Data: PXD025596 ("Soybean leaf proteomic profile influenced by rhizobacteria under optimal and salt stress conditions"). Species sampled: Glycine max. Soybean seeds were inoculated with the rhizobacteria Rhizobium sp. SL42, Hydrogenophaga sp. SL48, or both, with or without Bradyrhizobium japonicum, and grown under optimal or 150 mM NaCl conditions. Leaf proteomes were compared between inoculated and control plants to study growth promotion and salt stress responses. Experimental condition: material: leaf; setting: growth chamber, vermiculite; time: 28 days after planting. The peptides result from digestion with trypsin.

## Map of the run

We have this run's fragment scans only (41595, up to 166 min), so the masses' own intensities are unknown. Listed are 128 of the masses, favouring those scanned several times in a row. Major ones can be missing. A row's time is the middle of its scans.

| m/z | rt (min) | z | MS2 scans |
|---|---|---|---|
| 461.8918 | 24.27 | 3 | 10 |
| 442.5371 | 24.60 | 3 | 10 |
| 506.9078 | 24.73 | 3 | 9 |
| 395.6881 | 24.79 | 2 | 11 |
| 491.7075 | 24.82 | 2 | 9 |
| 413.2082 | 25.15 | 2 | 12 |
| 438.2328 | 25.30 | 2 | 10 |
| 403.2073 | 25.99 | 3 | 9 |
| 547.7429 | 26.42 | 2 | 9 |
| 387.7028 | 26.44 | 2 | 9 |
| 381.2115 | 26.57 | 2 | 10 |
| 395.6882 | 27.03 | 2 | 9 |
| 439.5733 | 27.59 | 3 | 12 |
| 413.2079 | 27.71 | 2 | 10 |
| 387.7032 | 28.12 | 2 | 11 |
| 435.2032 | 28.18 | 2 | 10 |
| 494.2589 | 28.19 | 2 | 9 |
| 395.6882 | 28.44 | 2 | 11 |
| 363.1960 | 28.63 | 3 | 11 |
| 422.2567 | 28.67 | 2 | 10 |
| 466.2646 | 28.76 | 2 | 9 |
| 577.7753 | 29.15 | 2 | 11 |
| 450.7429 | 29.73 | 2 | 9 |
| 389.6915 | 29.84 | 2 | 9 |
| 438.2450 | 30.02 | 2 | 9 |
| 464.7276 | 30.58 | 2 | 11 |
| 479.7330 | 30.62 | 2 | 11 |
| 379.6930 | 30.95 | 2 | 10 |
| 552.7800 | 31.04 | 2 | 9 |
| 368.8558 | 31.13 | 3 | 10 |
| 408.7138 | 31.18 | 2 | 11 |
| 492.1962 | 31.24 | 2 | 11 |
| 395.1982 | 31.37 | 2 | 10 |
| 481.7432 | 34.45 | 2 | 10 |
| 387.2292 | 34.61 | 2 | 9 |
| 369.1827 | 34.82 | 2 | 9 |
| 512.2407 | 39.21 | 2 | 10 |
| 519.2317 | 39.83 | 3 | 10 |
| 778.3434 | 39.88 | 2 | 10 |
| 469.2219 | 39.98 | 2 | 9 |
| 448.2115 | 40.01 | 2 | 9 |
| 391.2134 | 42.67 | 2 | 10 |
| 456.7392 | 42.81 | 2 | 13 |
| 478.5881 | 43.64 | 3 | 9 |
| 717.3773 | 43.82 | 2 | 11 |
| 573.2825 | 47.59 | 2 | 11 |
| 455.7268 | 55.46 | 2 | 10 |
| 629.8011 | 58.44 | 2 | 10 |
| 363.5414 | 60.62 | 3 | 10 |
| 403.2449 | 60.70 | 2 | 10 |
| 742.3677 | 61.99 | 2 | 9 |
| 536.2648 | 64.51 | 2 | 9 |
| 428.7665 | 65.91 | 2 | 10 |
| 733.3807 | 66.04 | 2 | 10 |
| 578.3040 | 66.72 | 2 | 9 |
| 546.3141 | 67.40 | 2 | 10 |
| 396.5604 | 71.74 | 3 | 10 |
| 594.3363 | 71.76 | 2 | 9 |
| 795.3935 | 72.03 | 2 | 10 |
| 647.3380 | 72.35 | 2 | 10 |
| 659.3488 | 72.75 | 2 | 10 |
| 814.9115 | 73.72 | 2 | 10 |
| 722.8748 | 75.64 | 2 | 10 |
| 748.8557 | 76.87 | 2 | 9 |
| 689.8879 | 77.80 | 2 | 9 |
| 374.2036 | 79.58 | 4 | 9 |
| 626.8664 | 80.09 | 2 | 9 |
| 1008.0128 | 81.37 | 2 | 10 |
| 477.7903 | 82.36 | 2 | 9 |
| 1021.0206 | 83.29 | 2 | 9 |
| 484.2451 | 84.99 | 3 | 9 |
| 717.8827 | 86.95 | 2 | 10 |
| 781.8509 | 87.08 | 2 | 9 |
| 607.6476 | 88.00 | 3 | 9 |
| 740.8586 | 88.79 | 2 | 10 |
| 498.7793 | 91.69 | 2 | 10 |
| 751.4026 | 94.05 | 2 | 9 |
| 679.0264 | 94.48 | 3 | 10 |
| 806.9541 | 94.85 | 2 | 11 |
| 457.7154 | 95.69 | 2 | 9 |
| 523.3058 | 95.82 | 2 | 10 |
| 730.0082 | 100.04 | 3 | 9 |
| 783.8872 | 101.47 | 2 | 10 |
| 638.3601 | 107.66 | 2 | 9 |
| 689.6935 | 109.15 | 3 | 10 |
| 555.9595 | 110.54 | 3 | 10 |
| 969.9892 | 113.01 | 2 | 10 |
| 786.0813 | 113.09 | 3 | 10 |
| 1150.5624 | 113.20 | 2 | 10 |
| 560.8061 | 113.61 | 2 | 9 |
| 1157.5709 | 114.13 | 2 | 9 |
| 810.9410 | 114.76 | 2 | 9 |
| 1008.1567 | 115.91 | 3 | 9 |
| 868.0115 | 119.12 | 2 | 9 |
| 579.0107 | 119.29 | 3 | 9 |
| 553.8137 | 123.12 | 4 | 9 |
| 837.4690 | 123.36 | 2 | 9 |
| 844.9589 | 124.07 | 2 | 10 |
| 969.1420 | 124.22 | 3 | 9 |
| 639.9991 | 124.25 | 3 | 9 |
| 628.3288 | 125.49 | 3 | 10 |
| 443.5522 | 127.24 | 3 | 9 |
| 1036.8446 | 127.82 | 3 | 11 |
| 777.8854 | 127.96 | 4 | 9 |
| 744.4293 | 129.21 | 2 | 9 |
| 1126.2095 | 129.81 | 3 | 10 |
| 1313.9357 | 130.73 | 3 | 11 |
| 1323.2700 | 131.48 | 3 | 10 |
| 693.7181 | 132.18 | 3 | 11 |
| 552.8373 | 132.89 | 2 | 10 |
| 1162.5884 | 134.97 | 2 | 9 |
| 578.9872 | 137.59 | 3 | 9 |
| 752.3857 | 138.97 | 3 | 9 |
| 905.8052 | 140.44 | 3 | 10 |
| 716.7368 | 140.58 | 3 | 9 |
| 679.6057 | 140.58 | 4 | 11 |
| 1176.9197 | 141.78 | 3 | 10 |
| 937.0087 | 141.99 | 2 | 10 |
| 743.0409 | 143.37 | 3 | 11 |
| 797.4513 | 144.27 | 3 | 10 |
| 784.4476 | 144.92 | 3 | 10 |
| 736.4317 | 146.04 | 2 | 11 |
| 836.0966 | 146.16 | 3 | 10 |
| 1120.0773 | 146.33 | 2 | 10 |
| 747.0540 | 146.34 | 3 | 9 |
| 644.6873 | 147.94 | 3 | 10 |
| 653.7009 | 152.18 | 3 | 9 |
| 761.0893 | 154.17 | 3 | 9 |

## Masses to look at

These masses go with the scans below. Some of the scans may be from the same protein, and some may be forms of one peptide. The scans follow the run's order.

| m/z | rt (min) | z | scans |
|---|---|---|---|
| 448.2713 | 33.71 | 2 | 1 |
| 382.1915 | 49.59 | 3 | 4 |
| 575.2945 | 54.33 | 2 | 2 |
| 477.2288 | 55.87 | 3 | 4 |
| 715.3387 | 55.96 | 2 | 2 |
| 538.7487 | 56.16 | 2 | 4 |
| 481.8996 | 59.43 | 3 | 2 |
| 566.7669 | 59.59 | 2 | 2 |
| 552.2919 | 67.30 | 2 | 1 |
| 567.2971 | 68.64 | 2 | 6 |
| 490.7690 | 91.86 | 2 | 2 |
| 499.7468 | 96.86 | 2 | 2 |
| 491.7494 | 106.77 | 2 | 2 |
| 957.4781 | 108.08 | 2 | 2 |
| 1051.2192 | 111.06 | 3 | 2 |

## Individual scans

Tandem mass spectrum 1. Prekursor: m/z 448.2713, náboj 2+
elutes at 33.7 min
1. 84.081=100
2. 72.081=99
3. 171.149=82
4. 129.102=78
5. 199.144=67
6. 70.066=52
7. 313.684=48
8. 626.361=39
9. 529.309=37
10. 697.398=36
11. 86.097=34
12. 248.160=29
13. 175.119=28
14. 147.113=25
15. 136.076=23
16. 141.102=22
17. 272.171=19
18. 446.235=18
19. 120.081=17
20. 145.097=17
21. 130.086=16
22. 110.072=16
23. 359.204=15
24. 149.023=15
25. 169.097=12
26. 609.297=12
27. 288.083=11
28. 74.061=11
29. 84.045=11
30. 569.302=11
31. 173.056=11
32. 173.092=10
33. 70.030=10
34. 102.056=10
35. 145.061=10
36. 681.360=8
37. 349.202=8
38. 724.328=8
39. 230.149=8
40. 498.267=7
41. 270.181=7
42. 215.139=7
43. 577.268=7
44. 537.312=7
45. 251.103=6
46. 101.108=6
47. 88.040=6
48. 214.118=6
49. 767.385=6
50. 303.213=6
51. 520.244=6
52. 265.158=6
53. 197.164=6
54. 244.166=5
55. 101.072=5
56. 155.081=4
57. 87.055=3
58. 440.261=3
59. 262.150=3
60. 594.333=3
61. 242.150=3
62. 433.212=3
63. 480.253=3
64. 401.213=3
Interpretation: VVAPPERK (high, 98%)
Source protein: Actin (LOC100789000, I1JY56)
Identified fragments:
1. 84.081=100 imm(K-NH3)
2. 72.081=99 imm(V)
3. 171.149=82 a2
4. 129.102=78 y1-H2O
5. 199.144=67 b2
6. 70.066=52 imm(P)
7. 313.684=48 y5++
8. 626.361=39 y5
9. 529.309=37 y4
10. 697.398=36 y6
11. 86.097=34 ?
12. 248.160=29 ?
13. 175.119=28 ?
14. 147.113=25 y1
15. 136.076=23 ?
16. 141.102=22 int. AP-CO
17. 272.171=19 ?
18. 446.235=18 ?
19. 120.081=17 ?
20. 145.097=17 ?
21. 130.086=16 y1-NH3
22. 110.072=16 ?
23. 359.204=15 ?
24. 149.023=15 ?
25. 169.097=12 int. AP
26. 609.297=12 ?
27. 288.083=11 ?
28. 74.061=11 ?
29. 84.045=11 imm(E-H2O)
30. 569.302=11 ?
31. 173.056=11 ?
32. 173.092=10 ?
33. 70.030=10 ?
34. 102.056=10 imm(E)
35. 145.061=10 ?
36. 681.360=8 ?
37. 349.202=8 y6++
38. 724.328=8 ?
39. 230.149=8 ?
40. 498.267=7 ?
41. 270.181=7 b3
42. 215.139=7 ?
43. 577.268=7 ?
44. 537.312=7 ?
45. 251.103=6 ?
46. 101.108=6 imm(K)
47. 88.040=6 ?
48. 214.118=6 ?
49. 767.385=6 ?
50. 303.213=6 y2
51. 520.244=6 ?
52. 265.158=6 y4++
53. 197.164=6 ?
54. 244.166=5 ?
55. 101.072=5 ?
56. 155.081=4 ?
57. 87.055=3 ?
58. 440.261=3 ?
59. 262.150=3 ?
60. 594.333=3 ?
61. 242.150=3 ?
62. 433.212=3 ?
63. 480.253=3 int. PPER
64. 401.213=3 ?

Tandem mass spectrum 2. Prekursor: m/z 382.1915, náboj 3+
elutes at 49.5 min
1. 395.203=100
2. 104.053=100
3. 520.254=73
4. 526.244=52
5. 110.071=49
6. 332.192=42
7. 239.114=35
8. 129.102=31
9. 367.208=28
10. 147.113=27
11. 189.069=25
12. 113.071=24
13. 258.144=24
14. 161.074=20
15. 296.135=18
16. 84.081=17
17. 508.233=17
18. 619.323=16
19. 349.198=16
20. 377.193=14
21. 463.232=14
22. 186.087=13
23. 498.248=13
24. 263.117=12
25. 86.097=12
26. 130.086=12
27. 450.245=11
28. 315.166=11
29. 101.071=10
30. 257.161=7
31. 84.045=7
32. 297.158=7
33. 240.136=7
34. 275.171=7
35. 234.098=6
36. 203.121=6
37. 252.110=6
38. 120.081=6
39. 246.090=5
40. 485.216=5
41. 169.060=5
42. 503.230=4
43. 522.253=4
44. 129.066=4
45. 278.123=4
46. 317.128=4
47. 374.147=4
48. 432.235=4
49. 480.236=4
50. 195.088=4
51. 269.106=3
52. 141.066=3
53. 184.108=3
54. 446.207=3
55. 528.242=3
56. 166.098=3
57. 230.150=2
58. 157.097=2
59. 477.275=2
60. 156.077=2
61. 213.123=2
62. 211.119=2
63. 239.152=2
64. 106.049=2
Interpretation: HTGVMVGMGQK (high, 99%)
Source protein: Actin (LOC100789000, I1JY56)
Identified fragments:
1. 395.203=100 b4
2. 104.053=100 imm(M)
3. 520.254=73 y5
4. 526.244=52 b5
5. 110.071=49 imm(H)
6. 332.192=42 y3
7. 239.114=35 b2
8. 129.102=31 y1-H2O
9. 367.208=28 a4
10. 147.113=27 y1
11. 189.069=25 int. GM
12. 113.071=24 ?
13. 258.144=24 y2-NH3
14. 161.074=20 int. GM-CO
15. 296.135=18 b3
16. 84.081=17 imm(K-NH3)
17. 508.233=17 b5-H2O
18. 619.323=16 y6
19. 349.198=16 ?
20. 377.193=14 b4-H2O
21. 463.232=14 y4
22. 186.087=13 int. GQ
23. 498.248=13 a5
24. 263.117=12 ?
25. 86.097=12 ?
26. 130.086=12 y1-NH3
27. 450.245=11 ?
28. 315.166=11 y3-NH3
29. 101.071=10 imm(Q)
30. 257.161=7 y2-H2O
31. 84.045=7 imm(Q-NH3)
32. 297.158=7 ?
33. 240.136=7 ?
34. 275.171=7 y2
35. 234.098=6 ?
36. 203.121=6 ?
37. 252.110=6 ?
38. 120.081=6 ?
39. 246.090=5 int. GMG
40. 485.216=5 ?
41. 169.060=5 ?
42. 503.230=4 y5-NH3
43. 522.253=4 ?
44. 129.066=4 ?
45. 278.123=4 b3-H2O
46. 317.128=4 int. MGQ
47. 374.147=4 int. GMGQ
48. 432.235=4 ?
49. 480.236=4 ?
50. 195.088=4 ?
51. 269.106=3 ?
52. 141.066=3 ?
53. 184.108=3 ?
54. 446.207=3 y4-NH3
55. 528.242=3 ?
56. 166.098=3 ?
57. 230.150=2 ?
58. 157.097=2 int. GV
59. 477.275=2 ?
60. 156.077=2 ?
61. 213.123=2 ?
62. 211.119=2 a2
63. 239.152=2 ?
64. 106.049=2 ?

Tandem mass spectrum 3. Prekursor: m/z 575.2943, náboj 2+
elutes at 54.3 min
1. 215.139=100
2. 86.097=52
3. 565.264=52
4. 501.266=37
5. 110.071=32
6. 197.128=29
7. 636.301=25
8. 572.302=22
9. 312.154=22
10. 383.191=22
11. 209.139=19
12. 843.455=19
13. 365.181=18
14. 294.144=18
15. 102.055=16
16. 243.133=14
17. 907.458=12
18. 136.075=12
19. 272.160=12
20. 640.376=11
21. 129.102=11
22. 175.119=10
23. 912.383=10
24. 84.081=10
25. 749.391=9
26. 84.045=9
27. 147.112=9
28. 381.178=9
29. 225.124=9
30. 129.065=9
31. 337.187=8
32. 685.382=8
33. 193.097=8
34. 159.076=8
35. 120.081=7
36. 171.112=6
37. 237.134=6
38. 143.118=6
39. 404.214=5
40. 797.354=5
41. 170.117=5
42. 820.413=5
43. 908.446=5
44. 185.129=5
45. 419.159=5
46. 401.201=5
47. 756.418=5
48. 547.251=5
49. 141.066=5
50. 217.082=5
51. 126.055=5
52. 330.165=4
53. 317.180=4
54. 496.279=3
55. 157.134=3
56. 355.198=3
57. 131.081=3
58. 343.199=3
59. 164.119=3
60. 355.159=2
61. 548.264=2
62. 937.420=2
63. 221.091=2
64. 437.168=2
Interpretation: EISALAPSSM(+15.99)K (high, 99%)
Source protein: a variant or close relative of Actin (LOC100789000, I1JY56)
Identified fragments:
1. 215.139=100 a2
2. 86.097=52 imm(L/I)
3. 565.264=52 y5
4. 501.266=37 y5-CH4SO
5. 110.071=32 ?
6. 197.128=29 ?
7. 636.301=25 y6
8. 572.302=22 y6-CH4SO
9. 312.154=22 b3-H2O
10. 383.191=22 b4-H2O
11. 209.139=19 ?
12. 843.455=19 y9-CH4SO
13. 365.181=18 ?
14. 294.144=18 y2
15. 102.055=16 a1
16. 243.133=14 b2
17. 907.458=12 y9
18. 136.075=12 ?
19. 272.160=12 int. ISA
20. 640.376=11 ?
21. 129.102=11 y1-H2O
22. 175.119=10 ?
23. 912.383=10 ?
24. 84.081=10 imm(K-NH3)
25. 749.391=9 y7
26. 84.045=9 imm(E-H2O)
27. 147.112=9 y1
28. 381.178=9 y3
29. 225.124=9 b2-H2O
30. 129.065=9 ?
31. 337.187=8 ?
32. 685.382=8 y7-CH4SO
33. 193.097=8 ?
34. 159.076=8 int. SA
35. 120.081=7 ?
36. 171.112=6 ?
37. 237.134=6 ?
38. 143.118=6 ?
39. 404.214=5 y4-CH4SO
40. 797.354=5 ?
41. 170.117=5 ?
42. 820.413=5 y8
43. 908.446=5 ?
44. 185.129=5 int. AL
45. 419.159=5 int. PSSM(+15.99)
46. 401.201=5 b4
47. 756.418=5 y8-CH4SO
48. 547.251=5 y5-H2O
49. 141.066=5 int. SA-H2O
50. 217.082=5 ?
51. 126.055=5 ?
52. 330.165=4 b3
53. 317.180=4 y3-CH4SO
54. 496.279=3 b5-H2O
55. 157.134=3 int. AL-CO
56. 355.198=3 ?
57. 131.081=3 int. SA-CO
58. 343.199=3 int. SALA
59. 164.119=3 ?
60. 355.159=2 ?
61. 548.264=2 ?
62. 937.420=2 ?
63. 221.091=2 ?
64. 437.168=2 ?

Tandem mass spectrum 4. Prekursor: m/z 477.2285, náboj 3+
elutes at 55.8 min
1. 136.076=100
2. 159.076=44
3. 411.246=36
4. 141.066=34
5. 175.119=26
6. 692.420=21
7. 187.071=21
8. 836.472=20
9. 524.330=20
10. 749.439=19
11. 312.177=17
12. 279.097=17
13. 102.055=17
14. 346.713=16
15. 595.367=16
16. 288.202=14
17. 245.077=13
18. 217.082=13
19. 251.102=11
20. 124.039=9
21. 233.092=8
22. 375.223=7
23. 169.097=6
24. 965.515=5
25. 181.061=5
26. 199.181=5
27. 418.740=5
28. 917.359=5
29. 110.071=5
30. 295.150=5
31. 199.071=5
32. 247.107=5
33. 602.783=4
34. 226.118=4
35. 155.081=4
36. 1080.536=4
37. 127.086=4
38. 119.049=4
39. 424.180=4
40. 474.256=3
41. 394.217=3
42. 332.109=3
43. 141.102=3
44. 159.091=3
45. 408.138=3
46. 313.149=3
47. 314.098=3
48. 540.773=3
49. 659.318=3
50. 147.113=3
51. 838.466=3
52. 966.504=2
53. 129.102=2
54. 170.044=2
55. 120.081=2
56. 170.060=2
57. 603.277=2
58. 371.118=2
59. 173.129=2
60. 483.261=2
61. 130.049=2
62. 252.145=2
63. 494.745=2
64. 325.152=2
Interpretation: GEYDESGPAIVHR (high, 99%)
Source protein: a variant or close relative of Actin (LOC100789000, I1JY56)
Identified fragments:
1. 136.076=100 imm(Y)
2. 159.076=44 a2
3. 411.246=36 y3
4. 141.066=34 ?
5. 175.119=26 y1
6. 692.420=21 y6
7. 187.071=21 b2
8. 836.472=20 y8
9. 524.330=20 y4
10. 749.439=19 y7
11. 312.177=17 y2
12. 279.097=17 int. YD
13. 102.055=17 imm(E)
14. 346.713=16 y6++
15. 595.367=16 y5
16. 288.202=14 ?
17. 245.077=13 int. DE
18. 217.082=13 int. ES
19. 251.102=11 int. YD-CO
20. 124.039=9 ?
21. 233.092=8 ?
22. 375.223=7 y7++
23. 169.097=6 int. PA
24. 965.515=5 y9
25. 181.061=5 ?
26. 199.181=5 ?
27. 418.740=5 y8++
28. 917.359=5 ?
29. 110.071=5 imm(H)
30. 295.150=5 y2-NH3
31. 199.071=5 int. ES-H2O
32. 247.107=5 ?
33. 602.783=4 ?
34. 226.118=4 int. GPA
35. 155.081=4 int. GP
36. 1080.536=4 y10
37. 127.086=4 int. GP-CO
38. 119.049=4 ?
39. 424.180=4 ?
40. 474.256=3 y9-H2O++
41. 394.217=3 y3-NH3
42. 332.109=3 int. DES
43. 141.102=3 int. PA-CO
44. 159.091=3 ?
45. 408.138=3 int. EYD
46. 313.149=3 int. SGPA
47. 314.098=3 int. DES-H2O
48. 540.773=3 y10++
49. 659.318=3 ?
50. 147.113=3 ?
51. 838.466=3 ?
52. 966.504=2 ?
53. 129.102=2 ?
54. 170.044=2 ?
55. 120.081=2 ?
56. 170.060=2 ?
57. 603.277=2 ?
58. 371.118=2 ?
59. 173.129=2 ?
60. 483.261=2 y9++
61. 130.049=2 ?
62. 252.145=2 ?
63. 494.745=2 ?
64. 325.152=2 ?

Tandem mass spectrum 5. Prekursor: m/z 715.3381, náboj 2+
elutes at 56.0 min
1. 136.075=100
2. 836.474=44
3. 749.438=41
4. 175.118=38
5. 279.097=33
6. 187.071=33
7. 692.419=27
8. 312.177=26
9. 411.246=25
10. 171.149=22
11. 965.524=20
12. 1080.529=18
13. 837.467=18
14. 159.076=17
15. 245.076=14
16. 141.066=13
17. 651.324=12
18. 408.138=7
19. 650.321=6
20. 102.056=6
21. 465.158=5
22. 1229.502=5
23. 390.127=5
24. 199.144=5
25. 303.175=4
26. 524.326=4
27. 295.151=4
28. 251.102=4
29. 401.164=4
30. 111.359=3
Same neutral mass as scan 4, in a different charge state and at about the same time. The peaks in common include that scan's y2, y3, y4, y6, y7, y8, y9 and y10.
Interpretation: GEYDESGPAIVHR (high, 99%)
Source protein: a variant or close relative of Actin (LOC100789000, I1JY56)
Identified fragments:
1. 136.075=100 imm(Y)
2. 836.474=44 y8
3. 749.438=41 y7
4. 175.118=38 y1
5. 279.097=33 int. YD
6. 187.071=33 b2
7. 692.419=27 y6
8. 312.177=26 y2
9. 411.246=25 y3
10. 171.149=22 ?
11. 965.524=20 y9
12. 1080.529=18 y10
13. 837.467=18 ?
14. 159.076=17 a2
15. 245.076=14 int. DE
16. 141.066=13 ?
17. 651.324=12 ?
18. 408.138=7 int. EYD
19. 650.321=6 ?
20. 102.056=6 imm(E)
21. 465.158=5 b4
22. 1229.502=5 ?
23. 390.127=5 int. EYD-H2O
24. 199.144=5 ?
25. 303.175=4 ?
26. 524.326=4 y4
27. 295.151=4 y2-NH3
28. 251.102=4 int. YD-CO
29. 401.164=4 ?
30. 111.359=3 ?

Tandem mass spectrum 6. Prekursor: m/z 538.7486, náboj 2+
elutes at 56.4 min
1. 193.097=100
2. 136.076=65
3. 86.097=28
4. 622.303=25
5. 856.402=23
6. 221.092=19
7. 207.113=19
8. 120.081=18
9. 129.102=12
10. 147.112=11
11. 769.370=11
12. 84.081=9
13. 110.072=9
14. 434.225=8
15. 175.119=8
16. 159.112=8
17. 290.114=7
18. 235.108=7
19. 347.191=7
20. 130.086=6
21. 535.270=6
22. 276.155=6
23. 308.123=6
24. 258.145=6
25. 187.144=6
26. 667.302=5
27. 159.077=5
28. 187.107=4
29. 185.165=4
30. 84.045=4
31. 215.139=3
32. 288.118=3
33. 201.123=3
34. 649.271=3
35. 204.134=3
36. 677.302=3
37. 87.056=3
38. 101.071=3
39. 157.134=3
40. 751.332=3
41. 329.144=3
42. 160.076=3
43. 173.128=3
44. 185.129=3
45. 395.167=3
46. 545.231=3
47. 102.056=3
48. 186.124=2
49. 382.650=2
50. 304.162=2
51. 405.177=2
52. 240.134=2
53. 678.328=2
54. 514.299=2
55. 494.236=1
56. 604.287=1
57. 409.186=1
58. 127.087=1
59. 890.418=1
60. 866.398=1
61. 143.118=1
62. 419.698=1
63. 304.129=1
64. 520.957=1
Interpretation: GYSFSTSAEK (high, 99%)
Source protein: a variant or close relative of Actin (LOC100789000, I1JY56)
Identified fragments:
1. 193.097=100 a2
2. 136.076=65 imm(Y)
3. 86.097=28 ?
4. 622.303=25 y6
5. 856.402=23 y8
6. 221.092=19 b2
7. 207.113=19 int. SF-CO
8. 120.081=18 imm(F)
9. 129.102=12 y1-H2O
10. 147.112=11 y1
11. 769.370=11 y7
12. 84.081=9 imm(K-NH3)
13. 110.072=9 ?
14. 434.225=8 y4
15. 175.119=8 ?
16. 159.112=8 ?
17. 290.114=7 b3-H2O
18. 235.108=7 int. SF
19. 347.191=7 y3
20. 130.086=6 y1-NH3
21. 535.270=6 y5
22. 276.155=6 y2
23. 308.123=6 b3
24. 258.145=6 y2-H2O
25. 187.144=6 ?
26. 667.302=5 ?
27. 159.077=5 int. SA
28. 187.107=4 ?
29. 185.165=4 ?
30. 84.045=4 imm(E-H2O)
31. 215.139=3 ?
32. 288.118=3 int. SAE
33. 201.123=3 ?
34. 649.271=3 ?
35. 204.134=3 ?
36. 677.302=3 ?
37. 87.056=3 ?
38. 101.071=3 ?
39. 157.134=3 ?
40. 751.332=3 ?
41. 329.144=3 ?
42. 160.076=3 ?
43. 173.128=3 ?
44. 185.129=3 ?
45. 395.167=3 ?
46. 545.231=3 ?
47. 102.056=3 imm(E)
48. 186.124=2 ?
49. 382.650=2 ?
50. 304.162=2 ?
51. 405.177=2 ?
52. 240.134=2 ?
53. 678.328=2 ?
54. 514.299=2 ?
55. 494.236=1 ?
56. 604.287=1 y6-H2O
57. 409.186=1 ?
58. 127.087=1 ?
59. 890.418=1 ?
60. 866.398=1 ?
61. 143.118=1 ?
62. 419.698=1 y8-H2O++
63. 304.129=1 ?
64. 520.957=1 ?

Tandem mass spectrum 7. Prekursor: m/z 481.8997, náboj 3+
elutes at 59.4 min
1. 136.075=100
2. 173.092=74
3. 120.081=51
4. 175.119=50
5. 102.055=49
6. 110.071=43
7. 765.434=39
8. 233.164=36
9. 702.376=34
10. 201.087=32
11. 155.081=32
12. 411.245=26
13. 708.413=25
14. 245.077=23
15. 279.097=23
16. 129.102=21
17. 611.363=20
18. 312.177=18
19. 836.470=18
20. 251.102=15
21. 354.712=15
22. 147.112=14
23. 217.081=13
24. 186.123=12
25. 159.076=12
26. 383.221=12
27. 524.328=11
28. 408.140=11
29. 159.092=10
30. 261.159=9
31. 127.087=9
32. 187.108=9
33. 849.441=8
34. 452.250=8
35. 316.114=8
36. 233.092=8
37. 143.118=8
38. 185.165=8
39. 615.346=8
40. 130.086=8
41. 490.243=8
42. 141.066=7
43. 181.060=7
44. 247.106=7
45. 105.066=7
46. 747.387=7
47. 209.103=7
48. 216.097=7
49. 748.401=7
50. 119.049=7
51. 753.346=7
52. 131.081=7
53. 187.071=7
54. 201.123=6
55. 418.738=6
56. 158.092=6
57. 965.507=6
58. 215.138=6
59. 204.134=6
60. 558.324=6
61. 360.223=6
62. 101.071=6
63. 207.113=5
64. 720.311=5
Interpretation: AEYDEAGPSIVHR (high, 99%)
Source protein: a variant or close relative of Actin (LOC100789000, I1JY56)
Identified fragments:
1. 136.075=100 imm(Y)
2. 173.092=74 a2
3. 120.081=51 ?
4. 175.119=50 y1
5. 102.055=49 imm(E)
6. 110.071=43 imm(H)
7. 765.434=39 y7
8. 233.164=36 ?
9. 702.376=34 ?
10. 201.087=32 b2
11. 155.081=32 int. GP
12. 411.245=26 y3
13. 708.413=25 y6
14. 245.077=23 int. DE
15. 279.097=23 int. YD
16. 129.102=21 ?
17. 611.363=20 y5
18. 312.177=18 y2
19. 836.470=18 y8
20. 251.102=15 int. YD-CO
21. 354.712=15 y6++
22. 147.112=14 ?
23. 217.081=13 int. DE-CO
24. 186.123=12 ?
25. 159.076=12 ?
26. 383.221=12 y7++
27. 524.328=11 y4
28. 408.140=11 int. EYD
29. 159.092=10 ?
30. 261.159=9 ?
31. 127.087=9 int. GP-CO
32. 187.108=9 ?
33. 849.441=8 ?
34. 452.250=8 ?
35. 316.114=8 int. DEA
36. 233.092=8 ?
37. 143.118=8 ?
38. 185.165=8 ?
39. 615.346=8 ?
40. 130.086=8 ?
41. 490.243=8 ?
42. 141.066=7 ?
43. 181.060=7 ?
44. 247.106=7 ?
45. 105.066=7 ?
46. 747.387=7 ?
47. 209.103=7 ?
48. 216.097=7 ?
49. 748.401=7 y7-NH3
50. 119.049=7 ?
51. 753.346=7 ?
52. 131.081=7 ?
53. 187.071=7 ?
54. 201.123=6 int. SI
55. 418.738=6 y8++
56. 158.092=6 y1-NH3
57. 965.507=6 y9
58. 215.138=6 ?
59. 204.134=6 ?
60. 558.324=6 ?
61. 360.223=6 ?
62. 101.071=6 ?
63. 207.113=5 ?
64. 720.311=5 ?

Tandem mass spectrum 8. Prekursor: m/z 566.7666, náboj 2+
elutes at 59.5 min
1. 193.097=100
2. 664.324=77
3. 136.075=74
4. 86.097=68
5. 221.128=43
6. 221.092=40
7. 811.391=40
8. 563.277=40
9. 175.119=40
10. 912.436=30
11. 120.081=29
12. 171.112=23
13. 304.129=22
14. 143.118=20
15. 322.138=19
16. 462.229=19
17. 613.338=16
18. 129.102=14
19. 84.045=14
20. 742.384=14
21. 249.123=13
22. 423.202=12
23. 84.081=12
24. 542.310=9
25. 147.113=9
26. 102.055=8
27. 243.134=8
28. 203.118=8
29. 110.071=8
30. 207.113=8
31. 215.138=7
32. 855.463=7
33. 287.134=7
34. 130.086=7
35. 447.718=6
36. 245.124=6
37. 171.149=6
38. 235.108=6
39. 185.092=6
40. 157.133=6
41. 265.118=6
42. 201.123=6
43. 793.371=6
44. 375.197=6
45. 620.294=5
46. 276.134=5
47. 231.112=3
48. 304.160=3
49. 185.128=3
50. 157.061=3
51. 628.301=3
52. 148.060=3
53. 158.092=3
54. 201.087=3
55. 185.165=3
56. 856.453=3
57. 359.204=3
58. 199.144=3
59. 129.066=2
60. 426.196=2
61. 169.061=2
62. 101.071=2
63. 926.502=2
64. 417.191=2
Interpretation: GYTFTTSAER (high, 99%)
Source protein: a variant or close relative of Actin (LOC100789000, I1JY56)
Identified fragments:
1. 193.097=100 a2
2. 664.324=77 y6
3. 136.075=74 imm(Y)
4. 86.097=68 ?
5. 221.128=43 int. TF-CO
6. 221.092=40 b2
7. 811.391=40 y7
8. 563.277=40 y5
9. 175.119=40 y1
10. 912.436=30 y8
11. 120.081=29 imm(F)
12. 171.112=23 ?
13. 304.129=22 b3-H2O
14. 143.118=20 ?
15. 322.138=19 b3
16. 462.229=19 y4
17. 613.338=16 ?
18. 129.102=14 ?
19. 84.045=14 imm(E-H2O)
20. 742.384=14 ?
21. 249.123=13 int. TF
22. 423.202=12 ?
23. 84.081=12 ?
24. 542.310=9 ?
25. 147.113=9 ?
26. 102.055=8 imm(E)
27. 243.134=8 ?
28. 203.118=8 ?
29. 110.071=8 ?
30. 207.113=8 ?
31. 215.138=7 ?
32. 855.463=7 ?
33. 287.134=7 y2-NH3
34. 130.086=7 ?
35. 447.718=6 y8-H2O++
36. 245.124=6 ?
37. 171.149=6 ?
38. 235.108=6 ?
39. 185.092=6 ?
40. 157.133=6 ?
41. 265.118=6 int. YT
42. 201.123=6 ?
43. 793.371=6 ?
44. 375.197=6 y3
45. 620.294=5 ?
46. 276.134=5 ?
47. 231.112=3 int. TF-H2O
48. 304.160=3 y2
49. 185.128=3 ?
50. 157.061=3 ?
51. 628.301=3 ?
52. 148.060=3 ?
53. 158.092=3 y1-NH3
54. 201.087=3 int. AE
55. 185.165=3 ?
56. 856.453=3 ?
57. 359.204=3 ?
58. 199.144=3 ?
59. 129.066=2 ?
60. 426.196=2 ?
61. 169.061=2 ?
62. 101.071=2 ?
63. 926.502=2 ?
64. 417.191=2 ?

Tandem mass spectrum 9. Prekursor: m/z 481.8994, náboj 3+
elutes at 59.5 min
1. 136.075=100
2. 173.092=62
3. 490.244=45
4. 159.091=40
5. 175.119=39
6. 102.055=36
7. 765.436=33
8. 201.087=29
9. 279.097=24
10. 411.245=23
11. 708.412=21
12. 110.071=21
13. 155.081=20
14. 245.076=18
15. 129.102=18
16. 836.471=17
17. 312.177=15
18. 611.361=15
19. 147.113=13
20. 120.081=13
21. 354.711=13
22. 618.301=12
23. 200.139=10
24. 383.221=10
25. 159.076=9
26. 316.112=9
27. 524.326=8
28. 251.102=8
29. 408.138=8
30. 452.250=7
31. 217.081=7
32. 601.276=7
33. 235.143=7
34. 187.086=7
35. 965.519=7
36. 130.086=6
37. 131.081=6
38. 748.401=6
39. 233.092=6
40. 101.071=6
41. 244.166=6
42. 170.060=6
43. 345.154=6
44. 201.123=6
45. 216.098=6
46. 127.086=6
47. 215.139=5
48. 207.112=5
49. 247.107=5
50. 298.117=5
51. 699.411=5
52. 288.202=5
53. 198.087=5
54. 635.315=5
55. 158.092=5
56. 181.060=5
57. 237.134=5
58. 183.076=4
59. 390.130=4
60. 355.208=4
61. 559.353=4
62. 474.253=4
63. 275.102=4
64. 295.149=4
The same precursor as scan 7 and at about the same time. The peaks in common include scan 7's y4, y5, y6, y6++, y7, y7++, y8 and y9.
Interpretation: AEYDEAGPSIVHR (high, 99%)
Source protein: a variant or close relative of Actin (LOC100789000, I1JY56)
Identified fragments:
1. 136.075=100 imm(Y)
2. 173.092=62 a2
3. 490.244=45 ?
4. 159.091=40 ?
5. 175.119=39 y1
6. 102.055=36 imm(E)
7. 765.436=33 y7
8. 201.087=29 b2
9. 279.097=24 int. YD
10. 411.245=23 y3
11. 708.412=21 y6
12. 110.071=21 imm(H)
13. 155.081=20 int. GP
14. 245.076=18 int. DE
15. 129.102=18 ?
16. 836.471=17 y8
17. 312.177=15 y2
18. 611.361=15 y5
19. 147.113=13 ?
20. 120.081=13 ?
21. 354.711=13 y6++
22. 618.301=12 ?
23. 200.139=10 ?
24. 383.221=10 y7++
25. 159.076=9 ?
26. 316.112=9 int. DEA
27. 524.326=8 y4
28. 251.102=8 int. YD-CO
29. 408.138=8 int. EYD
30. 452.250=7 ?
31. 217.081=7 int. DE-CO
32. 601.276=7 ?
33. 235.143=7 ?
34. 187.086=7 ?
35. 965.519=7 y9
36. 130.086=6 ?
37. 131.081=6 ?
38. 748.401=6 ?
39. 233.092=6 ?
40. 101.071=6 ?
41. 244.166=6 ?
42. 170.060=6 ?
43. 345.154=6 ?
44. 201.123=6 int. SI
45. 216.098=6 ?
46. 127.086=6 int. GP-CO
47. 215.139=5 ?
48. 207.112=5 ?
49. 247.107=5 ?
50. 298.117=5 ?
51. 699.411=5 ?
52. 288.202=5 ?
53. 198.087=5 ?
54. 635.315=5 ?
55. 158.092=5 y1-NH3
56. 181.060=5 ?
57. 237.134=5 int. VH
58. 183.076=4 b2-H2O
59. 390.130=4 int. EYD-H2O
60. 355.208=4 ?
61. 559.353=4 ?
62. 474.253=4 y9-H2O++
63. 275.102=4 ?
64. 295.149=4 y2-NH3

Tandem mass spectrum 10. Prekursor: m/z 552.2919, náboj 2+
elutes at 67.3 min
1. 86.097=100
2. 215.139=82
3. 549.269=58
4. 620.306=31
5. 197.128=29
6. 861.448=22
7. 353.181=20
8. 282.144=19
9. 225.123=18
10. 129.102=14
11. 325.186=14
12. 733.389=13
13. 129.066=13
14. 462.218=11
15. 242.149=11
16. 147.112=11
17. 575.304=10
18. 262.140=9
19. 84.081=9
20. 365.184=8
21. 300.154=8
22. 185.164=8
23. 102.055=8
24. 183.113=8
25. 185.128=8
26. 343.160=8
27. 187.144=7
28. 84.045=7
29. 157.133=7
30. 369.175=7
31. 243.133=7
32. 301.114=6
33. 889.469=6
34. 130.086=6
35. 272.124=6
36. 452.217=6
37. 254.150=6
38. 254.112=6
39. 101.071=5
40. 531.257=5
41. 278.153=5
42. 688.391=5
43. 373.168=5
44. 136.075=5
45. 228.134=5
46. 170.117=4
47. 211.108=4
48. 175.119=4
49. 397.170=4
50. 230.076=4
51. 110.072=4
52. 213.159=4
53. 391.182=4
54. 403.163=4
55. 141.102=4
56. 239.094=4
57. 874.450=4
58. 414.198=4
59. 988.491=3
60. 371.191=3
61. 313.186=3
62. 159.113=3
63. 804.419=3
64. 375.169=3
Interpretation: EIGALAPSSMK (high, 99%)
Source protein: a variant or close relative of Actin (LOC100789000, I1JY56)
Identified fragments:
1. 86.097=100 imm(L/I)
2. 215.139=82 a2
3. 549.269=58 y5
4. 620.306=31 y6
5. 197.128=29 ?
6. 861.448=22 y9
7. 353.181=20 b4-H2O
8. 282.144=19 b3-H2O
9. 225.123=18 b2-H2O
10. 129.102=14 y1-H2O
11. 325.186=14 ?
12. 733.389=13 y7
13. 129.066=13 int. GA
14. 462.218=11 ?
15. 242.149=11 int. IGA
16. 147.112=11 y1
17. 575.304=10 ?
18. 262.140=9 ?
19. 84.081=9 imm(K-NH3)
20. 365.184=8 y3
21. 300.154=8 b3
22. 185.164=8 ?
23. 102.055=8 a1
24. 183.113=8 ?
25. 185.128=8 int. AL
26. 343.160=8 ?
27. 187.144=7 ?
28. 84.045=7 imm(E-H2O)
29. 157.133=7 int. AL-CO
30. 369.175=7 ?
31. 243.133=7 b2
32. 301.114=6 ?
33. 889.469=6 ?
34. 130.086=6 y1-NH3
35. 272.124=6 int. PSS
36. 452.217=6 y4
37. 254.150=6 ?
38. 254.112=6 int. PSS-H2O
39. 101.071=5 int. GA-CO
40. 531.257=5 y5-H2O
41. 278.153=5 y2
42. 688.391=5 ?
43. 373.168=5 ?
44. 136.075=5 ?
45. 228.134=5 ?
46. 170.117=4 ?
47. 211.108=4 ?
48. 175.119=4 ?
49. 397.170=4 ?
50. 230.076=4 ?
51. 110.072=4 ?
52. 213.159=4 ?
53. 391.182=4 ?
54. 403.163=4 int. PSSM
55. 141.102=4 ?
56. 239.094=4 ?
57. 874.450=4 ?
58. 414.198=4 ?
59. 988.491=3 ?
60. 371.191=3 b4
61. 313.186=3 int. GALA
62. 159.113=3 ?
63. 804.419=3 y8
64. 375.169=3 ?
Apparently also in the isolation window: LNDAILAEDK, charge 2, m/z 551.29; its peaks: 228.134 b2, 262.140 y2, 343.160 b3, 391.182 y3, 414.198 b4, 462.218 y4, 575.304 y5, 688.391 y6, 874.450 y8, 988.491 y9

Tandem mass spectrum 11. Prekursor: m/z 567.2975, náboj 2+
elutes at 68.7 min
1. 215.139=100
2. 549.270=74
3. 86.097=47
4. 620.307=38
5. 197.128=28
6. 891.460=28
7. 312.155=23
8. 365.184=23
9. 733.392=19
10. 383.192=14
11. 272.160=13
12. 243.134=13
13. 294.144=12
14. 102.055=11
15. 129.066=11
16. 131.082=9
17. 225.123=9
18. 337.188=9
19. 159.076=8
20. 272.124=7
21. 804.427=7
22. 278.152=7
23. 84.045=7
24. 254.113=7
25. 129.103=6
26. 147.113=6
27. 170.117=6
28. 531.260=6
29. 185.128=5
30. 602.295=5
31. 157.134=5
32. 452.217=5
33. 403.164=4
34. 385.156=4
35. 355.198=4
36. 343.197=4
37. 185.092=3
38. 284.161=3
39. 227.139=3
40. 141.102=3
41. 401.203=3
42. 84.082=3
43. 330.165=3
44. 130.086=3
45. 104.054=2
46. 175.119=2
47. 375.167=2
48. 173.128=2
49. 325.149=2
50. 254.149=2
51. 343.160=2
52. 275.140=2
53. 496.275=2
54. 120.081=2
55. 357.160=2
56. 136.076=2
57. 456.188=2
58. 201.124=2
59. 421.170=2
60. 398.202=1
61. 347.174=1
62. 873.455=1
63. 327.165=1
Relative to scan 3, the neutral mass is about 15.99 Da lighter. The peaks in common include that scan's b2, b3, b4 and y1. Moved by the same mass: scan 3's y2 to 278.152, y3 to 365.184, y5 to 549.270, y6 to 620.307, y7 to 733.392.
Interpretation: EISALAPSSMK (high, 99%)
Source protein: a variant or close relative of Actin (LOC100789000, I1JY56)
Identified fragments:
1. 215.139=100 a2
2. 549.270=74 y5
3. 86.097=47 imm(L/I)
4. 620.307=38 y6
5. 197.128=28 ?
6. 891.460=28 y9
7. 312.155=23 b3-H2O
8. 365.184=23 y3
9. 733.392=19 y7
10. 383.192=14 b4-H2O
11. 272.160=13 int. ISA
12. 243.134=13 b2
13. 294.144=12 ?
14. 102.055=11 a1
15. 129.066=11 ?
16. 131.082=9 int. SA-CO
17. 225.123=9 b2-H2O
18. 337.188=9 ?
19. 159.076=8 int. SA
20. 272.124=7 int. PSS
21. 804.427=7 y8
22. 278.152=7 y2
23. 84.045=7 imm(E-H2O)
24. 254.113=7 int. PSS-H2O
25. 129.103=6 y1-H2O
26. 147.113=6 y1
27. 170.117=6 ?
28. 531.260=6 y5-H2O
29. 185.128=5 int. AL
30. 602.295=5 y6-H2O
31. 157.134=5 int. AL-CO
32. 452.217=5 y4
33. 403.164=4 int. PSSM
34. 385.156=4 ?
35. 355.198=4 ?
36. 343.197=4 int. SALA
37. 185.092=3 int. PS
38. 284.161=3 ?
39. 227.139=3 ?
40. 141.102=3 ?
41. 401.203=3 b4
42. 84.082=3 imm(K-NH3)
43. 330.165=3 b3
44. 130.086=3 y1-NH3
45. 104.054=2 imm(M)
46. 175.119=2 ?
47. 375.167=2 ?
48. 173.128=2 int. IS-CO
49. 325.149=2 ?
50. 254.149=2 int. ISA-H2O
51. 343.160=2 int. APSS
52. 275.140=2 y5++
53. 496.275=2 b5-H2O
54. 120.081=2 ?
55. 357.160=2 ?
56. 136.076=2 ?
57. 456.188=2 ?
58. 201.124=2 int. IS
59. 421.170=2 ?
60. 398.202=1 ?
61. 347.174=1 y3-H2O
62. 873.455=1 y9-H2O
63. 327.165=1 ?

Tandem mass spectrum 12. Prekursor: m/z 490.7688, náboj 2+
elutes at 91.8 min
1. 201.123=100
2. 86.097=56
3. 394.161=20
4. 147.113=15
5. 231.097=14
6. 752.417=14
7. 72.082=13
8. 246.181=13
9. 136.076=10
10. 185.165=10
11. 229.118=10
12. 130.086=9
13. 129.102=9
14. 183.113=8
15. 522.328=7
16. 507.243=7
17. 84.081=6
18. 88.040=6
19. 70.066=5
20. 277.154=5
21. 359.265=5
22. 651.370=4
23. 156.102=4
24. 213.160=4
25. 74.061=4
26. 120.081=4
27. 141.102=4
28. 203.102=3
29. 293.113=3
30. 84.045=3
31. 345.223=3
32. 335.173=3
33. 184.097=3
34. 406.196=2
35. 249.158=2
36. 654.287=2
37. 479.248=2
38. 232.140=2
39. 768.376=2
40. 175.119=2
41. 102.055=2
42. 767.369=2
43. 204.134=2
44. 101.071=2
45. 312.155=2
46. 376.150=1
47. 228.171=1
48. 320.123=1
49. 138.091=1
Interpretation: DLTEYLVK (high, 99%)
Source protein: a variant or close relative of Actin (LOC100789000, I1JY56)
Identified fragments:
1. 201.123=100 a2
2. 86.097=56 imm(L/I)
3. 394.161=20 int. TEY
4. 147.113=15 y1
5. 231.097=14 int. TE
6. 752.417=14 y6
7. 72.082=13 imm(V)
8. 246.181=13 y2
9. 136.076=10 imm(Y)
10. 185.165=10 int. LV-CO
11. 229.118=10 b2
12. 130.086=9 y1-NH3
13. 129.102=9 y1-H2O
14. 183.113=8 ?
15. 522.328=7 y4
16. 507.243=7 int. LTEY
17. 84.081=6 imm(K-NH3)
18. 88.040=6 a1
19. 70.066=5 ?
20. 277.154=5 int. YL
21. 359.265=5 y3
22. 651.370=4 y5
23. 156.102=4 ?
24. 213.160=4 int. LV
25. 74.061=4 imm(T)
26. 120.081=4 ?
27. 141.102=4 ?
28. 203.102=3 int. TE-CO
29. 293.113=3 int. EY
30. 84.045=3 imm(E-H2O)
31. 345.223=3 ?
32. 335.173=3 ?
33. 184.097=3 ?
34. 406.196=2 int. EYL
35. 249.158=2 int. YL-CO
36. 654.287=2 ?
37. 479.248=2 ?
38. 232.140=2 ?
39. 768.376=2 ?
40. 175.119=2 ?
41. 102.055=2 imm(E)
42. 767.369=2 ?
43. 204.134=2 ?
44. 101.071=2 ?
45. 312.155=2 b3-H2O
46. 376.150=1 int. TEY-H2O
47. 228.171=1 y2-H2O
48. 320.123=1 ?
49. 138.091=1 ?

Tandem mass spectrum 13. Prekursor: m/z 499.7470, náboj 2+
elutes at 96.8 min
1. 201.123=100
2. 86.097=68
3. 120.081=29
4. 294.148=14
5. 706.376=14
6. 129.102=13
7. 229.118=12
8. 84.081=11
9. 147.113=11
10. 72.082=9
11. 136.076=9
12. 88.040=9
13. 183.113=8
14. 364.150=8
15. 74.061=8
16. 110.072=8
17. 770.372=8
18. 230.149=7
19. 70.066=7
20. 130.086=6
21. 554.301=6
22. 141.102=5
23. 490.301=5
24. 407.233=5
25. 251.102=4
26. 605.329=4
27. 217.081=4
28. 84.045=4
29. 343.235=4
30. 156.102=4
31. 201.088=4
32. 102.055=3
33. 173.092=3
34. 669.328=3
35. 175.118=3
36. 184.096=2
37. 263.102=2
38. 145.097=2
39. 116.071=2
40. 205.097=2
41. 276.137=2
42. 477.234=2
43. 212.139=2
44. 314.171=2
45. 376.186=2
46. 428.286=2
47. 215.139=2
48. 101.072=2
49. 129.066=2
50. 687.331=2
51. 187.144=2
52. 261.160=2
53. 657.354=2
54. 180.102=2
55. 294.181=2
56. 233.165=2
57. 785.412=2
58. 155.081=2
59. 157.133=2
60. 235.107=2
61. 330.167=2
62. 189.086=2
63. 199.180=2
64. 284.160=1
Interpretation: DLTDFLM(+15.99)K (high, 99%)
Source protein: a variant or close relative of Actin (LOC100789000, I1JY56)
Identified fragments:
1. 201.123=100 a2
2. 86.097=68 imm(L/I)
3. 120.081=29 imm(F)
4. 294.148=14 y2
5. 706.376=14 y6-CH4SO
6. 129.102=13 y1-H2O
7. 229.118=12 b2
8. 84.081=11 imm(K-NH3)
9. 147.113=11 y1
10. 72.082=9 ?
11. 136.076=9 ?
12. 88.040=9 a1
13. 183.113=8 ?
14. 364.150=8 int. TDF
15. 74.061=8 imm(T)
16. 110.072=8 ?
17. 770.372=8 y6
18. 230.149=7 y2-CH4SO
19. 70.066=7 ?
20. 130.086=6 y1-NH3
21. 554.301=6 y4
22. 141.102=5 ?
23. 490.301=5 y4-CH4SO
24. 407.233=5 y3
25. 251.102=4 ?
26. 605.329=4 y5-CH4SO
27. 217.081=4 int. TD
28. 84.045=4 ?
29. 343.235=4 y3-CH4SO
30. 156.102=4 ?
31. 201.088=4 ?
32. 102.055=3 ?
33. 173.092=3 ?
34. 669.328=3 y5
35. 175.118=3 ?
36. 184.096=2 ?
37. 263.102=2 int. DF
38. 145.097=2 ?
39. 116.071=2 ?
40. 205.097=2 ?
41. 276.137=2 y2-H2O
42. 477.234=2 int. LTDF
43. 212.139=2 ?
44. 314.171=2 ?
45. 376.186=2 int. DFL
46. 428.286=2 ?
47. 215.139=2 int. LT
48. 101.072=2 ?
49. 129.066=2 ?
50. 687.331=2 b6-H2O
51. 187.144=2 int. LT-CO
52. 261.160=2 int. FL
53. 657.354=2 ?
54. 180.102=2 ?
55. 294.181=2 ?
56. 233.165=2 int. FL-CO
57. 785.412=2 ?
58. 155.081=2 ?
59. 157.133=2 ?
60. 235.107=2 int. DF-CO
61. 330.167=2 b3
62. 189.086=2 int. TD-CO
63. 199.180=2 ?
64. 284.160=1 ?

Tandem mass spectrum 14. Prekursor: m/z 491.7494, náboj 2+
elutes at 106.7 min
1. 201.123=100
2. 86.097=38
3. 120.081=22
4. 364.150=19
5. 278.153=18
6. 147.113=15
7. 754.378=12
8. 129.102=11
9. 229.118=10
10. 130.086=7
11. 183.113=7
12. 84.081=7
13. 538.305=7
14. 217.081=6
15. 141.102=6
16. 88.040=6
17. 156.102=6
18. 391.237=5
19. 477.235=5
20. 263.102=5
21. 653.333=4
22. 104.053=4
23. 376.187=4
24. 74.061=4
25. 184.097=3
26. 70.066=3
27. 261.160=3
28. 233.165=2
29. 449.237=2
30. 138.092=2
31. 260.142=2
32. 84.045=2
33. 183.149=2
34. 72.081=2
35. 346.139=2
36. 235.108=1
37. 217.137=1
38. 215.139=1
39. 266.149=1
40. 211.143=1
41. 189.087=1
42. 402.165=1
Relative to scan 13, this peptide measures about 16.00 Da lighter. Recurring here: that scan's b2 and y1. Moved by the same mass: scan 13's y2 to 278.153, y3 to 391.237, y4 to 538.305, y5 to 653.333, y6 to 754.378.
Interpretation: DLTDFLMK (high, 99%)
Source protein: a variant or close relative of Actin (LOC100789000, I1JY56)
Identified fragments:
1. 201.123=100 a2
2. 86.097=38 imm(L/I)
3. 120.081=22 imm(F)
4. 364.150=19 int. TDF
5. 278.153=18 y2
6. 147.113=15 y1
7. 754.378=12 y6
8. 129.102=11 y1-H2O
9. 229.118=10 b2
10. 130.086=7 y1-NH3
11. 183.113=7 ?
12. 84.081=7 imm(K-NH3)
13. 538.305=7 y4
14. 217.081=6 int. TD
15. 141.102=6 ?
16. 88.040=6 a1
17. 156.102=6 ?
18. 391.237=5 y3
19. 477.235=5 int. LTDF
20. 263.102=5 int. DF
21. 653.333=4 y5
22. 104.053=4 imm(M)
23. 376.187=4 int. DFL
24. 74.061=4 imm(T)
25. 184.097=3 ?
26. 70.066=3 ?
27. 261.160=3 int. FL
28. 233.165=2 int. FL-CO
29. 449.237=2 ?
30. 138.092=2 ?
31. 260.142=2 y2-H2O
32. 84.045=2 ?
33. 183.149=2 ?
34. 72.081=2 ?
35. 346.139=2 int. TDF-H2O
36. 235.108=1 int. DF-CO
37. 217.137=1 ?
38. 215.139=1 int. LT
39. 266.149=1 ?
40. 211.143=1 ?
41. 189.087=1 int. TD-CO
42. 402.165=1 ?

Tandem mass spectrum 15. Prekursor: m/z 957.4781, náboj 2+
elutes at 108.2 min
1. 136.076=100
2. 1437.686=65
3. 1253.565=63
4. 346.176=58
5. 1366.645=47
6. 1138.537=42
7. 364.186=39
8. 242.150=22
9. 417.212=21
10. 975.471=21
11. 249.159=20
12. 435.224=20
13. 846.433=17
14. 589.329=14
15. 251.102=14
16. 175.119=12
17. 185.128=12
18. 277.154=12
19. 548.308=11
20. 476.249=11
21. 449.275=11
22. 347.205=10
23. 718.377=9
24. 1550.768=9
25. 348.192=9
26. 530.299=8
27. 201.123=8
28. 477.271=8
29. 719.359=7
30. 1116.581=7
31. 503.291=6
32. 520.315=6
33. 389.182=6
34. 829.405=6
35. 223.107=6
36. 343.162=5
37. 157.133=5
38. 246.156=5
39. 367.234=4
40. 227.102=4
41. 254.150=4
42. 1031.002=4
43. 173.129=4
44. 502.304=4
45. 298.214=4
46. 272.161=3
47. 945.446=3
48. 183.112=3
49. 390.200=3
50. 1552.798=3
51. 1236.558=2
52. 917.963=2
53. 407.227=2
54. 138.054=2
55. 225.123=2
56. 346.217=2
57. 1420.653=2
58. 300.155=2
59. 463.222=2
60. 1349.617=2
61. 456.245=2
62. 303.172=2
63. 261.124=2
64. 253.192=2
Interpretation: LSYIALDYEQELETAR (high, 99%)
Source protein: a variant or close relative of Actin (LOC100789000, I1JY56)
Identified fragments:
1. 136.076=100 imm(Y)
2. 1437.686=65 y12
3. 1253.565=63 y10
4. 346.176=58 b3-H2O
5. 1366.645=47 y11
6. 1138.537=42 y9
7. 364.186=39 b3
8. 242.150=22 ?
9. 417.212=21 ?
10. 975.471=21 y8
11. 249.159=20 int. YI-CO
12. 435.224=20 int. SYIA
13. 846.433=17 y7
14. 589.329=14 y5
15. 251.102=14 int. SY
16. 175.119=12 y1
17. 185.128=12 int. IA
18. 277.154=12 int. YI
19. 548.308=11 b5
20. 476.249=11 y4
21. 449.275=11 a4
22. 347.205=10 y3
23. 718.377=9 y6
24. 1550.768=9 y13
25. 348.192=9 int. YIA
26. 530.299=8 b5-H2O
27. 201.123=8 b2
28. 477.271=8 b4
29. 719.359=7 ?
30. 1116.581=7 ?
31. 503.291=6 ?
32. 520.315=6 a5
33. 389.182=6 ?
34. 829.405=6 y7-NH3
35. 223.107=6 int. SY-CO
36. 343.162=5 ?
37. 157.133=5 int. IA-CO
38. 246.156=5 y2
39. 367.234=4 ?
40. 227.102=4 ?
41. 254.150=4 ?
42. 1031.002=4 ?
43. 173.129=4 a2
44. 502.304=4 ?
45. 298.214=4 int. IAL
46. 272.161=3 ?
47. 945.446=3 ?
48. 183.112=3 b2-H2O
49. 390.200=3 ?
50. 1552.798=3 ?
51. 1236.558=2 ?
52. 917.963=2 ?
53. 407.227=2 ?
54. 138.054=2 ?
55. 225.123=2 ?
56. 346.217=2 ?
57. 1420.653=2 y12-NH3
58. 300.155=2 int. ALD
59. 463.222=2 int. ALDY
60. 1349.617=2 y11-NH3
61. 456.245=2 ?
62. 303.172=2 ?
63. 261.124=2 ?
64. 253.192=2 ?

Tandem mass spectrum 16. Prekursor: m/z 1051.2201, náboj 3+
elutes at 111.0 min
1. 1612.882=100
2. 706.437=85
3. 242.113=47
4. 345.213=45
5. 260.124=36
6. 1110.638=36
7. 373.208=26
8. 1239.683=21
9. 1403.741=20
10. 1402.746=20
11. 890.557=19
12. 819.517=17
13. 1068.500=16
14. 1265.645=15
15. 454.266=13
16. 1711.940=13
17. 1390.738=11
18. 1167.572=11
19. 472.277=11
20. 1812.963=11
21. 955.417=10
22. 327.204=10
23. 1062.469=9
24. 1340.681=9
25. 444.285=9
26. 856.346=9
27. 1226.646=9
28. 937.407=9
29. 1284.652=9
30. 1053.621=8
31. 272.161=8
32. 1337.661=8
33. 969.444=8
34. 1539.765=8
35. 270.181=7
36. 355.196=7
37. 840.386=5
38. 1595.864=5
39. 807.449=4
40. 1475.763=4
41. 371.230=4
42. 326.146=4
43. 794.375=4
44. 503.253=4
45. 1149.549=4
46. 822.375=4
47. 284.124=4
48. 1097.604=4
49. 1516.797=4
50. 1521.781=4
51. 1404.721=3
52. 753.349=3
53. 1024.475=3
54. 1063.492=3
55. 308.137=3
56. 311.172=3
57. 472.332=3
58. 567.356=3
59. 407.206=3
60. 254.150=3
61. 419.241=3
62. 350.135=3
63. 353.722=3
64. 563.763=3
Interpretation: TTGIVLDSGDGVSHTVPIYEGYALPHAILR (fairly high, 90%)
Source protein: Actin (LOC100789000, I1JY56)
Identified fragments:
1. 1612.882=100 y14
2. 706.437=85 y6
3. 242.113=47 b3-H2O
4. 345.213=45 a4
5. 260.124=36 b3
6. 1110.638=36 y10
7. 373.208=26 b4
8. 1239.683=21 y11
9. 1403.741=20 y12 isotope
10. 1402.746=20 y12
11. 890.557=19 y8
12. 819.517=17 y7
13. 1068.500=16 ?
14. 1265.645=15 ?
15. 454.266=13 b5-H2O
16. 1711.940=13 y15
17. 1390.738=11 ?
18. 1167.572=11 ?
19. 472.277=11 b5
20. 1812.963=11 ?
21. 955.417=10 ?
22. 327.204=10 ?
23. 1062.469=9 ?
24. 1340.681=9 ?
25. 444.285=9 a5
26. 856.346=9 ?
27. 1226.646=9 y23++
28. 937.407=9 ?
29. 1284.652=9 ?
30. 1053.621=8 y9
31. 272.161=8 int. TGI
32. 1337.661=8 ?
33. 969.444=8 ?
34. 1539.765=8 b16
35. 270.181=7 int. GIV
36. 355.196=7 b4-H2O
37. 840.386=5 ?
38. 1595.864=5 y14-NH3
39. 807.449=4 ?
40. 1475.763=4 ?
41. 371.230=4 int. TGIV
42. 326.146=4 int. SHT
43. 794.375=4 ?
44. 503.253=4 int. PIYE
45. 1149.549=4 ?
46. 822.375=4 ?
47. 284.124=4 ?
48. 1097.604=4 ?
49. 1516.797=4 y29-H2O++
50. 1521.781=4 ?
51. 1404.721=3 ?
52. 753.349=3 ?
53. 1024.475=3 ?
54. 1063.492=3 ?
55. 308.137=3 int. SHT-H2O
56. 311.172=3 ?
57. 472.332=3 ?
58. 567.356=3 b6-H2O
59. 407.206=3 ?
60. 254.150=3 int. TGI-H2O
61. 419.241=3 int. ALPH
62. 350.135=3 int. YEG
63. 353.722=3 y6++
64. 563.763=3 ?

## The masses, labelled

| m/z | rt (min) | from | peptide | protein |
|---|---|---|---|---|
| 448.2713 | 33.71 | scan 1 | VVAPPERK | Actin (I1JY56) |
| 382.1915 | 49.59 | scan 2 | HTGVMVGMGQK | Actin (I1JY56) |
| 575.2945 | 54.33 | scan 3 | EISALAPSSM(+15.99)K | a variant or close relative of Actin (I1JY56) |
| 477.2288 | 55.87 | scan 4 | GEYDESGPAIVHR | a variant or close relative of Actin (I1JY56) |
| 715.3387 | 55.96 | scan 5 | GEYDESGPAIVHR | a variant or close relative of Actin (I1JY56) |
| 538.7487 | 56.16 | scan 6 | GYSFSTSAEK | a variant or close relative of Actin (I1JY56) |
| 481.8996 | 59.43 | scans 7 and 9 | AEYDEAGPSIVHR | a variant or close relative of Actin (I1JY56) |
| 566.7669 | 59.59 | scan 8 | GYTFTTSAER | a variant or close relative of Actin (I1JY56) |
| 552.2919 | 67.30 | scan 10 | EIGALAPSSMK | a variant or close relative of Actin (I1JY56) |
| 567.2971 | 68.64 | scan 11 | EISALAPSSMK | a variant or close relative of Actin (I1JY56) |
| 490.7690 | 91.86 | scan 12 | DLTEYLVK | a variant or close relative of Actin (I1JY56) |
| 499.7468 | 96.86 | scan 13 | DLTDFLM(+15.99)K | a variant or close relative of Actin (I1JY56) |
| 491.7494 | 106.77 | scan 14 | DLTDFLMK | a variant or close relative of Actin (I1JY56) |
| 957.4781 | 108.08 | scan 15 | LSYIALDYEQELETAR | a variant or close relative of Actin (I1JY56) |
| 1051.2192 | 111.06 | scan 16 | TTGIVLDSGDGVSHTVPIYEGYALPHAILR | Actin (I1JY56) |

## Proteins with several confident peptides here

- Scans 1, 2, 3, 4, 5, 6, 7, 8, 9, 10, 11, 12, 13, 14, 15 and 16: 12 peptides of Actin (LOC100789000, I1JY56) or of its close relatives.